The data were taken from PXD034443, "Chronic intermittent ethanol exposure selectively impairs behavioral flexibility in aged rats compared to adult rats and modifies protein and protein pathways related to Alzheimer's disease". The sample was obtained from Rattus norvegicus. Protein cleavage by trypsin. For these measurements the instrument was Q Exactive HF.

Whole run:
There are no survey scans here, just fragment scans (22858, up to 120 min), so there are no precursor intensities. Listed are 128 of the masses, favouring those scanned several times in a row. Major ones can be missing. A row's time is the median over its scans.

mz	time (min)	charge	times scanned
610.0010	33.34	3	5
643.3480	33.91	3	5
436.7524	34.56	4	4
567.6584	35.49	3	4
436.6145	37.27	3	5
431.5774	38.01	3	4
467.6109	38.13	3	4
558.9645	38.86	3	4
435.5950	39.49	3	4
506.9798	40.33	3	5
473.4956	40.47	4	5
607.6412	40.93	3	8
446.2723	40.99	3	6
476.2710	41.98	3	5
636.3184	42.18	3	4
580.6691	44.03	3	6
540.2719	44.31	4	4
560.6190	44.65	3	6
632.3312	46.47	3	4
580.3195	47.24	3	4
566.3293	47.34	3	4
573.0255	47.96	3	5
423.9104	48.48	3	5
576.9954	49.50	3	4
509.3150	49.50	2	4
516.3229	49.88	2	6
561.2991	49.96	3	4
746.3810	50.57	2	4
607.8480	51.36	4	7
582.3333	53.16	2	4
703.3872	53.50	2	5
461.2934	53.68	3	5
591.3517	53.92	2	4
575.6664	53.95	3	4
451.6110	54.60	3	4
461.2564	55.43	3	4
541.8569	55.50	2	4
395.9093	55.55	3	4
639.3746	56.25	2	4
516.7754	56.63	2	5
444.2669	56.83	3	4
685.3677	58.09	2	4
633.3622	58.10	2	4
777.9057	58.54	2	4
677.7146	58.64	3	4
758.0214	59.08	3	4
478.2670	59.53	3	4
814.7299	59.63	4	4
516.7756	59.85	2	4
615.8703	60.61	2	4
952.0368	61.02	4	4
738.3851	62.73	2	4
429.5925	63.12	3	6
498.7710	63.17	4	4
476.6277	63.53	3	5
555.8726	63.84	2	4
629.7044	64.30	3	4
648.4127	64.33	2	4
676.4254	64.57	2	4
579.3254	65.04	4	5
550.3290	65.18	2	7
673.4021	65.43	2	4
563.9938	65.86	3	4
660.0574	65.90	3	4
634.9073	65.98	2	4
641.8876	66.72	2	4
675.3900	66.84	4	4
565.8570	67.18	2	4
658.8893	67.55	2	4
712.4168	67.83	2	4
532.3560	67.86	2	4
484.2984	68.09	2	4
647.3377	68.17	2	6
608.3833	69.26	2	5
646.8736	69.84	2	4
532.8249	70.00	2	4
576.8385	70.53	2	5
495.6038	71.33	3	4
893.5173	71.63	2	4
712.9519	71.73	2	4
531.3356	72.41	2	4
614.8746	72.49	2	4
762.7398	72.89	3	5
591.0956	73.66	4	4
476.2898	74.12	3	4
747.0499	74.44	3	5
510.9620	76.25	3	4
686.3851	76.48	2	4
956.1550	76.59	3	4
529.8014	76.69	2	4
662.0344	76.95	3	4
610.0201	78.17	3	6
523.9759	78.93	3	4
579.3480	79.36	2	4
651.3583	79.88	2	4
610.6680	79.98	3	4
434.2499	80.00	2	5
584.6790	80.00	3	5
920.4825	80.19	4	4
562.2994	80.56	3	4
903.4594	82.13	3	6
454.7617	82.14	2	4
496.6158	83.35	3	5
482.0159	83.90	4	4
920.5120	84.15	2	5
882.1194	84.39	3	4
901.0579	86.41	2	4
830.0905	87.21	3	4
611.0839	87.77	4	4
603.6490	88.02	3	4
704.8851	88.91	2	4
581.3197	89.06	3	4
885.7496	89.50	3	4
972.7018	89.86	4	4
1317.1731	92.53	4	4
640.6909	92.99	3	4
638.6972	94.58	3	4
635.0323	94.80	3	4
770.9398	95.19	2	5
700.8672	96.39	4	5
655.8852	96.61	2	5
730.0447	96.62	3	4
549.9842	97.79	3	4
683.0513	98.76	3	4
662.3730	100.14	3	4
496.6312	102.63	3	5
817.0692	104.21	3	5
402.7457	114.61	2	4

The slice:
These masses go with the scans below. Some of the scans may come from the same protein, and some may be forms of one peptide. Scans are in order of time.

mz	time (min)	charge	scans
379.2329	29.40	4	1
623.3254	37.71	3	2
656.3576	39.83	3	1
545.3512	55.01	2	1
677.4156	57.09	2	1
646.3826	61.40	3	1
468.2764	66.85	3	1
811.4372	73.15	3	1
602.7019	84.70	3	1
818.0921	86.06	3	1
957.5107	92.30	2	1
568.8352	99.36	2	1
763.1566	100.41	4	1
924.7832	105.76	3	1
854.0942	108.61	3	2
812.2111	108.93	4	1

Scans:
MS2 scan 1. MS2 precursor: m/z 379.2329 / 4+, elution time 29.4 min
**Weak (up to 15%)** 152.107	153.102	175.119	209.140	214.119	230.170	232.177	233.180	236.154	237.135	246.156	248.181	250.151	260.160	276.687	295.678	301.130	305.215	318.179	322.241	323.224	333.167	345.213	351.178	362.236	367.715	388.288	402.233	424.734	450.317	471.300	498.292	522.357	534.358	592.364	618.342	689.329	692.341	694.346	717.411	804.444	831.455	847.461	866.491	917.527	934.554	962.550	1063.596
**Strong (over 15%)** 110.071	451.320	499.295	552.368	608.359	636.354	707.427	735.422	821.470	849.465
Interpretation: (+304.21)-GHHVNITK(+304.21) (0.99)
From: Unc-80 homolog, NALCN channel complex subunit (Unc80, D3ZXX3)
Fragment annotation: Imm-H = 110.071, int(HV-CO) = 209.140, int(VN) = 214.119, int(HV) = 237.135, b2^2 = 250.151, y2^2 = 276.687, cleaved tag = 305.215, int(HVN) = 351.178, b1 = 362.236, y1 = 451.320, a2 = 471.300, b2 = 499.295, y2-H2O = 534.358, y2 = 552.368, a3 = 608.359, b3-H2O = 618.342, b3 = 636.354, a4 = 707.427, b4-H2O = 717.411, b4 = 735.422, a5 = 821.470, b5-H2O = 831.455, b5 = 849.465, a6 = 934.554, b6 = 962.550, b7 = 1063.596

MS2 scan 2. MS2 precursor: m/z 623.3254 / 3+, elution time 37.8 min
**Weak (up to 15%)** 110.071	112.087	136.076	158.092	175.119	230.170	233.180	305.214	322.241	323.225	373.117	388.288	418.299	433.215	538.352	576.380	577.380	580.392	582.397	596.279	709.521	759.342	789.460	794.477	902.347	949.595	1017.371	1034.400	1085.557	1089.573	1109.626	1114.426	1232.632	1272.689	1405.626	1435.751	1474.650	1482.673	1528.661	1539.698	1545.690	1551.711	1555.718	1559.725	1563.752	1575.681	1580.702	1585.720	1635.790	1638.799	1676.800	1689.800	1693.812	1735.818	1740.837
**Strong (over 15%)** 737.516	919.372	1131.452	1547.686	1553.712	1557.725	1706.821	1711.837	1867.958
Interpretation: (+304.21)-K(+304.21)PDC(+57.02)YYSNGR (0.99)
From: Carboxypeptidase M (Cpm, A6IGT0)
Fragment annotation: Imm-R-NH3 = 112.087, Imm-Y = 136.076, y1-NH3 = 158.092, y1 = 175.119, cleaved tag = 305.214, int(PDC(+57.02)) = 373.117, y4 = 433.215, y5 = 596.279, a1 = 709.521, b1 = 737.516, y6 = 759.342, y7-NH3 = 902.347, y7 = 919.372, b3 = 949.595, y8-NH3 = 1017.371, y8 = 1034.400, b4 = 1109.626, y9-NH3 = 1114.426, y9 = 1131.452, b5 = 1272.689, b6 = 1435.751, prec = 1867.958

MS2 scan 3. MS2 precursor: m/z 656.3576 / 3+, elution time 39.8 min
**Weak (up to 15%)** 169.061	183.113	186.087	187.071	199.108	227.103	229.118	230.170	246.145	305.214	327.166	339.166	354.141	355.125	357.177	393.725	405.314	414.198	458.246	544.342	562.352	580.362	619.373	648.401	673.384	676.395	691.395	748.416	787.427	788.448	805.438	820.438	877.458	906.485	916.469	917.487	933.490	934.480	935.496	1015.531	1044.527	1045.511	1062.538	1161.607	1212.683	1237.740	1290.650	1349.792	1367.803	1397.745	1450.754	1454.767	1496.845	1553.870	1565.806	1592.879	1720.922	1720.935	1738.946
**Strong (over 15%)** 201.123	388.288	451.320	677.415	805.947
Interpretation: DLQGGEK(+304.21)EEPEK(+304.21) (0.99)
From: Synaptotagmin-2 (Syt2, P29101)
Fragment annotation: int(GE-H2O) = 169.061, int(QG) = 186.087, int(GE) = 187.071, int(EP-CO) = 199.108, a2 = 201.123, int(EP) = 227.103, b2 = 229.118, cleaved tag = 305.214, b3-H2O = 339.166, b3 = 357.177, b4 = 414.198, y1 = 451.320, y2-H2O = 562.352, y2 = 580.362, int(GEK(+304.21)) = 619.373, int(EK(+304.21)E-H2O) = 673.384, int(GGEK(+304.21)) = 676.395, y3 = 677.415, int(EK(+304.21)E) = 691.395, int(GEK(+304.21)E) = 748.416, y4-H2O = 788.448, y9^2 = 805.947, int(EK(+304.21)EE) = 820.438, y5-H2O = 917.487, y5 = 935.496, b7-NH3 = 1015.531, b8 = 1161.607, b9 = 1290.650, y6-H2O = 1349.792, y6 = 1367.803, y7 = 1496.845, y8 = 1553.870, y9-H2O = 1592.879, y10-H2O = 1720.935, y10 = 1738.946

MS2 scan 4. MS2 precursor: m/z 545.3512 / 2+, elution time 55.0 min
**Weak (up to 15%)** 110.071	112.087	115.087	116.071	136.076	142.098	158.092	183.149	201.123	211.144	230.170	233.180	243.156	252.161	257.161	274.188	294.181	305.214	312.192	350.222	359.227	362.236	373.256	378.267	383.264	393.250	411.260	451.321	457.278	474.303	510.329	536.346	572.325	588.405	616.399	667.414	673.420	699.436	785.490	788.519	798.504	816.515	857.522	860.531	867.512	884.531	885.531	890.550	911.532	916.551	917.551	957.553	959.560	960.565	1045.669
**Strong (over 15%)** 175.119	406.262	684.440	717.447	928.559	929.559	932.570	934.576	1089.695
Interpretation: (+304.21)-TPITVVR (0.99)
From: Gelsolin (Gsn, Q68FP1)
Fragment annotation: Imm-R-NH3 = 112.087, y1-NH3 = 158.092, y1 = 175.119, y2-NH3 = 257.161, y2 = 274.188, int(PIT-H2O) = 294.181, cleaved tag = 305.214, int(PIT) = 312.192, y3 = 373.256, a1 = 378.267, b1 = 406.262, int(PITV) = 411.260, y4-NH3 = 457.278, y4 = 474.303, int(PITVV) = 510.329, prec-H2O^2 = 536.346, a3 = 588.405, b3 = 616.399, y6-NH3 = 667.414, y6 = 684.440, b4-H2O = 699.436, b4 = 717.447, a5 = 788.519, b5-H2O = 798.504, b5 = 816.515, prec = 1089.695

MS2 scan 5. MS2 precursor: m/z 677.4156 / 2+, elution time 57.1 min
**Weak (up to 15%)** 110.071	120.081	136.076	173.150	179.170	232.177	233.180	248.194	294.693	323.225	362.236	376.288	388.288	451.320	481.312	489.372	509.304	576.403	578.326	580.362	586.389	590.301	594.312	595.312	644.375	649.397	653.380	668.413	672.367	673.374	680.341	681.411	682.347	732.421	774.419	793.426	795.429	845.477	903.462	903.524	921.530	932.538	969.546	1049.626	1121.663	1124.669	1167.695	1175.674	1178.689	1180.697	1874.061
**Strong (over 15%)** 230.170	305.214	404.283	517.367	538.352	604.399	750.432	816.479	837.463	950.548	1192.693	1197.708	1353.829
Interpretation: (+304.21)-VLSPDSK(+304.21) (0.99)
From: 3-phosphoinositide-dependent protein kinase 1 (Pdpk1, O55173)
Fragment annotation: cleaved tag = 305.214, a1 = 376.288, b1 = 404.283, y1 = 451.320, a2 = 489.372, b2 = 517.367, y2 = 538.352, a3 = 576.403, b3-H2O = 586.389, b3 = 604.399, y3 = 653.380, prec-H2O^2 = 668.413, y4-H2O = 732.421, y4 = 750.432, b5 = 816.479, y5 = 837.463, y6-H2O = 932.538, y6 = 950.548, prec = 1353.829

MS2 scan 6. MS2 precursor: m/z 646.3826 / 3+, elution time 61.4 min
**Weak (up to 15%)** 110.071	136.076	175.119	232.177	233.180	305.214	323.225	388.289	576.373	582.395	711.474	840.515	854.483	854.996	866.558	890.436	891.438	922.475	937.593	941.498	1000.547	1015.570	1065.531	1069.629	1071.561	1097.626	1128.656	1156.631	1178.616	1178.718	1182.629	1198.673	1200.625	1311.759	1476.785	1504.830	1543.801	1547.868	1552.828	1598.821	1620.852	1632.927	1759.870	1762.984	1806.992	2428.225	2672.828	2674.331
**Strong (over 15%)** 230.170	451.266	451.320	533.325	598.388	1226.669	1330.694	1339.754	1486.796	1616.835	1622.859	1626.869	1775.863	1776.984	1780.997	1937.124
Interpretation: (+304.21)-K(+304.21)EAC(+57.02)EIFK(+304.21) (0.99)
From: Rho GTPase-activating protein 39 (Arhgap39, A6HSD4)
Fragment annotation: cleaved tag = 305.214, y1 = 451.320, y2 = 598.388, y3 = 711.474, y4 = 840.515, b2 = 866.558, b3 = 937.593, y5 = 1000.547, a4 = 1069.629, b4 = 1097.626, a5 = 1198.673, y7 = 1200.625, b5 = 1226.669, a6 = 1311.759, b6 = 1339.754, prec = 1937.124

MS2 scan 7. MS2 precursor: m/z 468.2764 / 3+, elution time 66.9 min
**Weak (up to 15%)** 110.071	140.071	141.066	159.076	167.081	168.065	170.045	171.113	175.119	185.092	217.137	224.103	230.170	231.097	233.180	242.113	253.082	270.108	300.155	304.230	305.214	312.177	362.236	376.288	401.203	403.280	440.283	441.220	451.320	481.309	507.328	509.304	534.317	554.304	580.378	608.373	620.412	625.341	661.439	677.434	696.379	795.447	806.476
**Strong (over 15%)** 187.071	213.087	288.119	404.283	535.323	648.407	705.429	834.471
Interpretation: (+304.21)-GFVVAAIEHR (0.90)
From: Platelet-activating factor acetylhydrolase 2, cytoplasmic (Pafah2, P83006)
Fragment annotation: Imm-H = 110.071, y1 = 175.119, cleaved tag = 305.214, y2 = 312.177, b1 = 362.236, y3 = 441.220, a2 = 481.309, b2 = 509.304, y4 = 554.304, a3 = 580.378, b3 = 608.373, y5 = 625.341, y6 = 696.379, y7 = 795.447

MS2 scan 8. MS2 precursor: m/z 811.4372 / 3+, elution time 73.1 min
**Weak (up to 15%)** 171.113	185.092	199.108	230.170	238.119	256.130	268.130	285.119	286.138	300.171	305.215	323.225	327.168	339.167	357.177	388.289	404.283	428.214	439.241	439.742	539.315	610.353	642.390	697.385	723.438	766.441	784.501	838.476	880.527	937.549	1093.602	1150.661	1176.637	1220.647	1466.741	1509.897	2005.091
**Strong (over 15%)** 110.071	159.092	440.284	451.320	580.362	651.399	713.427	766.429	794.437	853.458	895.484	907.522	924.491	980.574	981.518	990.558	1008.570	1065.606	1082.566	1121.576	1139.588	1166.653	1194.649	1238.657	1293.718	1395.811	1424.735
Interpretation: (+304.21)-TPSAAYLWVGTGASDAEK(+304.21) (0.99)
From: Gelsolin (Gsn, Q68FP1)
Fragment annotation: Imm-W = 159.092, int(PS) = 185.092, int(PSA-H2O) = 238.119, int(PSA) = 256.130, int(LW) = 300.171, cleaved tag = 305.215, int(PSAA) = 327.168, y1 = 451.320, y2 = 580.362, y3 = 651.399, y4 = 766.429, y5 = 853.458, b6 = 895.484, y6 = 924.491, a7 = 980.574, y7 = 981.518, b7-H2O = 990.558, b7 = 1008.570, y8 = 1082.566, y9-H2O = 1121.576, y9 = 1139.588, a8 = 1166.653, b8-H2O = 1176.637, b8 = 1194.649, y10-H2O = 1220.647, y10 = 1238.657, b9 = 1293.718, y11 = 1424.735

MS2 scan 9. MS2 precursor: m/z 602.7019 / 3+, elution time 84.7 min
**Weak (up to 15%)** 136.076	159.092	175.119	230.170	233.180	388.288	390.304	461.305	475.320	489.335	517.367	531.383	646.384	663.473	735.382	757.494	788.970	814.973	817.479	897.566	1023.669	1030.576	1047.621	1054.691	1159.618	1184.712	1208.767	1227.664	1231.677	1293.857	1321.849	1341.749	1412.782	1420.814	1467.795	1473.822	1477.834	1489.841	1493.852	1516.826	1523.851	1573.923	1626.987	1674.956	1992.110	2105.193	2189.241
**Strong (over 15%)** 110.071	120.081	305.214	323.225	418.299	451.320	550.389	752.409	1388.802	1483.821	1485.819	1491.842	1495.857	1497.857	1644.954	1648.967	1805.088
Interpretation: (+304.21)-LGFK(+304.21)PGLYFR (0.99)
From: Sodium-dependent proline transporter (Slc6a7, P28573)
Fragment annotation: Imm-F = 120.081, Imm-Y = 136.076, y1 = 175.119, cleaved tag = 305.214, a1 = 390.304, b1 = 418.299, b2 = 475.320, y6-NH3 = 735.382, y6 = 752.409, b4 = 1054.691, y7 = 1184.712, b6 = 1208.767, a7 = 1293.857, b7 = 1321.849, y9 = 1388.802

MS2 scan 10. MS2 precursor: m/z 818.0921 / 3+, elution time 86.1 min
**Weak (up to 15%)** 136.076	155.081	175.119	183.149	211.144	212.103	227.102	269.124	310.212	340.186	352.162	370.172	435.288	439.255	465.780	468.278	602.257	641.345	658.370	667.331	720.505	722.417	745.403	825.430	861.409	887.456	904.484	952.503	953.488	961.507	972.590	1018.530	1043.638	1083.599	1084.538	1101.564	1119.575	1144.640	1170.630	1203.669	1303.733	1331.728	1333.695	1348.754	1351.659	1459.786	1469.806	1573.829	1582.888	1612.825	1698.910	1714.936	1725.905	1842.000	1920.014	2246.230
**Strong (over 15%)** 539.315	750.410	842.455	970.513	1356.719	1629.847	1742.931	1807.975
Interpretation: (+304.21)-YAPNPGGGTYSLQPSPC(+57.02)LLR (0.99)
From: Rho GTPase-activating protein 39 (Arhgap39, A6HSD4)
Fragment annotation: Imm-Y = 136.076, int(PG) = 155.081, y1 = 175.119, int(PN) = 212.103, int(NPG) = 269.124, int(PGGGT) = 370.172, b1 = 468.278, b2 = 539.315, y5-NH3 = 641.345, y5 = 658.370, a4 = 722.417, y6 = 745.403, b4 = 750.410, y7-NH3 = 825.430, y7 = 842.455, b6-NH3 = 887.456, b6 = 904.484, y8-H2O = 952.503, y8-NH3 = 953.488, b7 = 961.507, y8 = 970.513, b8 = 1018.530, y9 = 1083.599, b9-H2O = 1101.564, b9 = 1119.575, y10 = 1170.630, y11 = 1333.695, b11-H2O = 1351.659

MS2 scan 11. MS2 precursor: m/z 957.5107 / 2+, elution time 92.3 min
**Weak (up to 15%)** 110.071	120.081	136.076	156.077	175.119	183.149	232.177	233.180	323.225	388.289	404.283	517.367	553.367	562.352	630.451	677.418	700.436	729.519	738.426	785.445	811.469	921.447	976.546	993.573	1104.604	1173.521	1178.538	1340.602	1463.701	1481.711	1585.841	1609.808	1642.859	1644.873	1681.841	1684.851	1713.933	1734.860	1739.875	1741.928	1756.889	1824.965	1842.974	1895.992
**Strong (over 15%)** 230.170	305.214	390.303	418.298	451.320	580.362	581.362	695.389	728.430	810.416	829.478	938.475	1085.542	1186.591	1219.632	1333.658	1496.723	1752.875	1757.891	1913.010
Interpretation: (+304.21)-LYFTFQDDEK(+304.21) (0.99)
From: 3-phosphoinositide-dependent protein kinase 1 (Pdpk1, O55173)
Fragment annotation: Imm-F = 120.081, Imm-Y = 136.076, cleaved tag = 305.214, a1 = 390.303, b1 = 418.298, y1 = 451.320, a2 = 553.367, y2-H2O = 562.352, y2 = 580.362, b2 = 581.362, y3 = 695.389, a3 = 700.436, b3 = 728.430, y4 = 810.416, b4-H2O = 811.469, b4 = 829.478, y5-NH3 = 921.447, y5 = 938.475, b5 = 976.546, y6 = 1085.542, b6 = 1104.604, y7 = 1186.591, b7 = 1219.632, y8 = 1333.658, b9 = 1463.701, y9 = 1496.723

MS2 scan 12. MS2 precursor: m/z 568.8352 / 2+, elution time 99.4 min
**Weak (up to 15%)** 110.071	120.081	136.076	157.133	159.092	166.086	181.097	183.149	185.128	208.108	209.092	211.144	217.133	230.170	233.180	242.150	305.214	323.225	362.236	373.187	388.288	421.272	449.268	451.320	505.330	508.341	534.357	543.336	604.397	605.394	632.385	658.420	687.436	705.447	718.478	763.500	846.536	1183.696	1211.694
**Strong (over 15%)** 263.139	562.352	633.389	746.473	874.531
Interpretation: (+304.21)-GSLALQPF (0.99)
From: Leucine-rich repeat LGI family, member 3 (Lgi3, D3ZN61)
Fragment annotation: Imm-F = 120.081, int(LA-CO) = 157.133, y1 = 166.086, int(LA) = 185.128, int(LQ) = 242.150, y2 = 263.139, cleaved tag = 305.214, b1 = 362.236, y3-H2O = 373.187, a2 = 421.272, b2 = 449.268, a3 = 534.357, b3 = 562.352, a4 = 605.394, b4 = 633.389, a5 = 718.478, b5 = 746.473, a6 = 846.536, b6 = 874.531

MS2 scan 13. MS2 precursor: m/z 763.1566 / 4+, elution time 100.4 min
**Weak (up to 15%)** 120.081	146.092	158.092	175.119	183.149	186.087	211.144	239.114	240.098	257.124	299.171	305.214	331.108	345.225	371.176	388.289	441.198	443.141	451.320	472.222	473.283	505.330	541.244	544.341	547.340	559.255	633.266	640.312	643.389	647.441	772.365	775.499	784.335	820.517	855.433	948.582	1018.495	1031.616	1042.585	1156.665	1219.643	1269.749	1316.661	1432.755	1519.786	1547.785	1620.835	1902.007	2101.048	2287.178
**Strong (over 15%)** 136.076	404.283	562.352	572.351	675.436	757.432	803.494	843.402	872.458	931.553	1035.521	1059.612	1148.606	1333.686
Interpretation: (+304.21)-VTGLQQQPLC(+57.02)TSVNAIYDNAVQGLR (0.99)
From: Leucine-rich repeat-containing protein 59 (Lrrc59, Q5RJR8)
Fragment annotation: Imm-Y = 136.076, y1-NH3 = 158.092, y1 = 175.119, int(PL-CO) = 183.149, int(NA) = 186.087, int(PL) = 211.144, int(QQ) = 257.124, int(GLQ) = 299.171, cleaved tag = 305.214, y3 = 345.225, int(PLC(+57.02)) = 371.176, b1 = 404.283, int(PLC(+57.02)T) = 472.222, y4 = 473.283, b2 = 505.330, b3-H2O = 544.341, int(PLC(+57.02)TS) = 559.255, b3 = 562.352, y5 = 572.351, y6 = 643.389, a4 = 647.441, b4 = 675.436, y7 = 757.432, a5 = 775.499, b5 = 803.494, y8-NH3 = 855.433, y8 = 872.458, b6 = 931.553, y9-NH3 = 1018.495, a7 = 1031.616, y9 = 1035.521, b7-NH3 = 1042.585, b7 = 1059.612, y10 = 1148.606, b8 = 1156.665, y11 = 1219.643, b9 = 1269.749, y12-NH3 = 1316.661, y12 = 1333.686, y13 = 1432.755, y14 = 1519.786, y15 = 1620.835, b15 = 1902.007, y19-H2O = 2101.048

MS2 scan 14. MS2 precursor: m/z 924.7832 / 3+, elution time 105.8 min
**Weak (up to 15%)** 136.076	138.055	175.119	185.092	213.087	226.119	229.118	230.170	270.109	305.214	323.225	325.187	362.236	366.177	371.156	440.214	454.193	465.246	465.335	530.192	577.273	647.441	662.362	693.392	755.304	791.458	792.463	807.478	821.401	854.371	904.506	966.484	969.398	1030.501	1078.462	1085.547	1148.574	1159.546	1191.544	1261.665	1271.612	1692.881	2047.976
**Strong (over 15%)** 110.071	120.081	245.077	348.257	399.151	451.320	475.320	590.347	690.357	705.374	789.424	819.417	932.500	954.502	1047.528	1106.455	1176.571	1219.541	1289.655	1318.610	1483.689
Interpretation: (+304.21)-GIDDNLDEIPDGEMPQVDHLVF (0.99)
From: SEC23-interacting protein (Sec23ip, A6IA18)
Fragment annotation: Imm-H = 110.071, Imm-F = 120.081, int(PD-CO) = 185.092, int(PD) = 213.087, int(PQ) = 226.119, int(ID) = 229.118, int(DE) = 245.077, int(PDG) = 270.109, cleaved tag = 305.214, int(PQV) = 325.187, b1 = 362.236, int(DHL) = 366.177, int(PDGE) = 399.151, int(PQVD) = 440.214, int(VDHL) = 465.246, b2 = 475.320, int(PDGEM) = 530.192, int(PQVDH) = 577.273, b3 = 590.347, int(PQVDHL) = 690.357, b4 = 705.374, b5 = 819.417, a6 = 904.506, b6 = 932.500, y8 = 954.502, b7-NH3 = 1030.501, b7 = 1047.528, y9 = 1085.547, a8 = 1148.574, b8-NH3 = 1159.546, b8 = 1176.571, a9 = 1261.665, y11 = 1271.612, b9 = 1289.655, y13 = 1483.689

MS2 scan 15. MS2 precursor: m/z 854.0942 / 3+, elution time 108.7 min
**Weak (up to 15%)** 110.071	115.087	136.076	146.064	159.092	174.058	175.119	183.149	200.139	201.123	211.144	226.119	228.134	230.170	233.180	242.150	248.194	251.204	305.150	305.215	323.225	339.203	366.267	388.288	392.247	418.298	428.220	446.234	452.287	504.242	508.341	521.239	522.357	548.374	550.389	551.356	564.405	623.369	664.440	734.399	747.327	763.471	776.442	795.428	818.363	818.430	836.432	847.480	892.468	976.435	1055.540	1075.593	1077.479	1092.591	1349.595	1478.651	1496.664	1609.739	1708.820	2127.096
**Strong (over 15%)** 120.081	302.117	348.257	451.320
Interpretation: (+42.01)-MQVPQLLVLFGSQTGTAQDEAER (0.99)
From: NADPH-dependent diflavin oxidoreductase 1 (Ndor1, D4ABT4)
Fragment annotation: Imm-F = 120.081, a1 = 146.064, b1 = 174.058, y1 = 175.119, b2 = 302.117, int(PQL) = 339.203, int(PQLL) = 452.287, y4 = 504.242, int(PQLLV) = 551.356, int(PQLLVL) = 664.440, y6 = 747.327, y7 = 818.363, y9 = 976.435, y10 = 1077.479, y13 = 1349.595, y14-H2O = 1478.651, y14 = 1496.664, y15 = 1609.739, y16 = 1708.820

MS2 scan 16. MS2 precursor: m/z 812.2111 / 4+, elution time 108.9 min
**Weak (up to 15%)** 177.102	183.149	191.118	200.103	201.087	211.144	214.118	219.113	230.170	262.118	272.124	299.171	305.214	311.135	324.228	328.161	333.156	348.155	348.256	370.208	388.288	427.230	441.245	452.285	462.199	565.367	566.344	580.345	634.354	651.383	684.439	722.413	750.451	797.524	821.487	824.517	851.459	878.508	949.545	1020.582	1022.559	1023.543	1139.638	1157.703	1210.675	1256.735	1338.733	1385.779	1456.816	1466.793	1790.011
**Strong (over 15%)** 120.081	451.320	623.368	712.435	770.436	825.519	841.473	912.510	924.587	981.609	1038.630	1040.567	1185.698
Interpretation: (+304.21)-FLFLVGGFAEAPLLQQAVQAAFGDK(+304.21) (0.99)
From: Heat shock 70 kDa protein 12A (Hspa12a, A0A8I6A691)
Fragment annotation: Imm-F = 120.081, int(PL-CO) = 183.149, int(FA-CO) = 191.118, int(QA) = 200.103, int(AE) = 201.087, int(PL) = 211.144, int(VGG) = 214.118, int(FA) = 219.113, int(GGF) = 262.118, int(AEA) = 272.124, int(QAV) = 299.171, cleaved tag = 305.214, int(PLL) = 324.228, int(QQA) = 328.161, int(GGFA) = 333.156, int(FAE) = 348.155, int(LQQ) = 370.208, int(QQAV) = 427.230, int(LQQA) = 441.245, y1 = 451.320, b1 = 452.285, b2 = 565.367, y2 = 566.344, int(PLLQQ) = 580.345, y3 = 623.368, y22^4 = 634.354, int(PLLQQA) = 651.383, a3 = 684.439, b3 = 712.435, y4 = 770.436, a4 = 797.524, b4 = 825.519, y5 = 841.473, y6 = 912.510, b5 = 924.587, b6 = 981.609, y7-H2O = 1022.559, y7-NH3 = 1023.543, b7 = 1038.630, y7 = 1040.567, y8 = 1139.638, a8 = 1157.703, b8 = 1185.698, y9 = 1210.675, b9 = 1256.735, y10 = 1338.733, b10 = 1385.779, b11 = 1456.816, y11 = 1466.793, y14 = 1790.011

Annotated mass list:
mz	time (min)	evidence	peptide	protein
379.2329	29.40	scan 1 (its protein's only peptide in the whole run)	(+304.21)-GHHVNITK(+304.21)	Unc80 (rests on one peptide)
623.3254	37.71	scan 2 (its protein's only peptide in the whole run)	(+304.21)-K(+304.21)PDC(+57.02)YYSNGR	Cpm (rests on one peptide)
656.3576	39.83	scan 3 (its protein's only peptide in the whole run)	DLQGGEK(+304.21)EEPEK(+304.21)	Syt2 (rests on one peptide)
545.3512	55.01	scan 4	(+304.21)-TPITVVR	Gsn
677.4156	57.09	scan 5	(+304.21)-VLSPDSK(+304.21)	Pdpk1
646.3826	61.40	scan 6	(+304.21)-K(+304.21)EAC(+57.02)EIFK(+304.21)	Arhgap39
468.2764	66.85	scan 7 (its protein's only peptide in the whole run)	(+304.21)-GFVVAAIEHR	Pafah2 (rests on one peptide)
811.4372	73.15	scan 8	(+304.21)-TPSAAYLWVGTGASDAEK(+304.21)	Gsn
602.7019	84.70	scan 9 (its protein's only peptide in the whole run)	(+304.21)-LGFK(+304.21)PGLYFR	Slc6a7 (rests on one peptide)
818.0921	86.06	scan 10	(+304.21)-YAPNPGGGTYSLQPSPC(+57.02)LLR	Arhgap39
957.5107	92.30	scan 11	(+304.21)-LYFTFQDDEK(+304.21)	Pdpk1
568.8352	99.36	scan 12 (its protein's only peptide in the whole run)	(+304.21)-GSLALQPF	Lgi3 (rests on one peptide)
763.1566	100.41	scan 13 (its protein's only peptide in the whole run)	(+304.21)-VTGLQQQPLC(+57.02)TSVNAIYDNAVQGLR	Lrrc59 (rests on one peptide)
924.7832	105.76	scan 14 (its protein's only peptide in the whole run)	(+304.21)-GIDDNLDEIPDGEMPQVDHLVF	Sec23ip (rests on one peptide)
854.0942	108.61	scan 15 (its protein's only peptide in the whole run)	(+42.01)-MQVPQLLVLFGSQTGTAQDEAER	Ndor1 (rests on one peptide)
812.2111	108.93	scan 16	(+304.21)-FLFLVGGFAEAPLLQQAVQAAFGDK(+304.21)	Hspa12a

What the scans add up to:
- Scans 4 and 8: 2 peptides of Gelsolin (Gsn, Q68FP1). These scans cover residues 596-613 and 740-746 of its 780 residues.
- Scans 5 and 11: 2 peptides of 3-phosphoinositide-dependent protein kinase 1 (Pdpk1, O55173). These scans cover residues 148-157 and 232-238 of its 559 residues.
- Scans 6 and 10: 2 peptides of Rho GTPase-activating protein 39 (Arhgap39, A6HSD4). These scans cover residues 416-435 and 736-743 of its 1203 residues.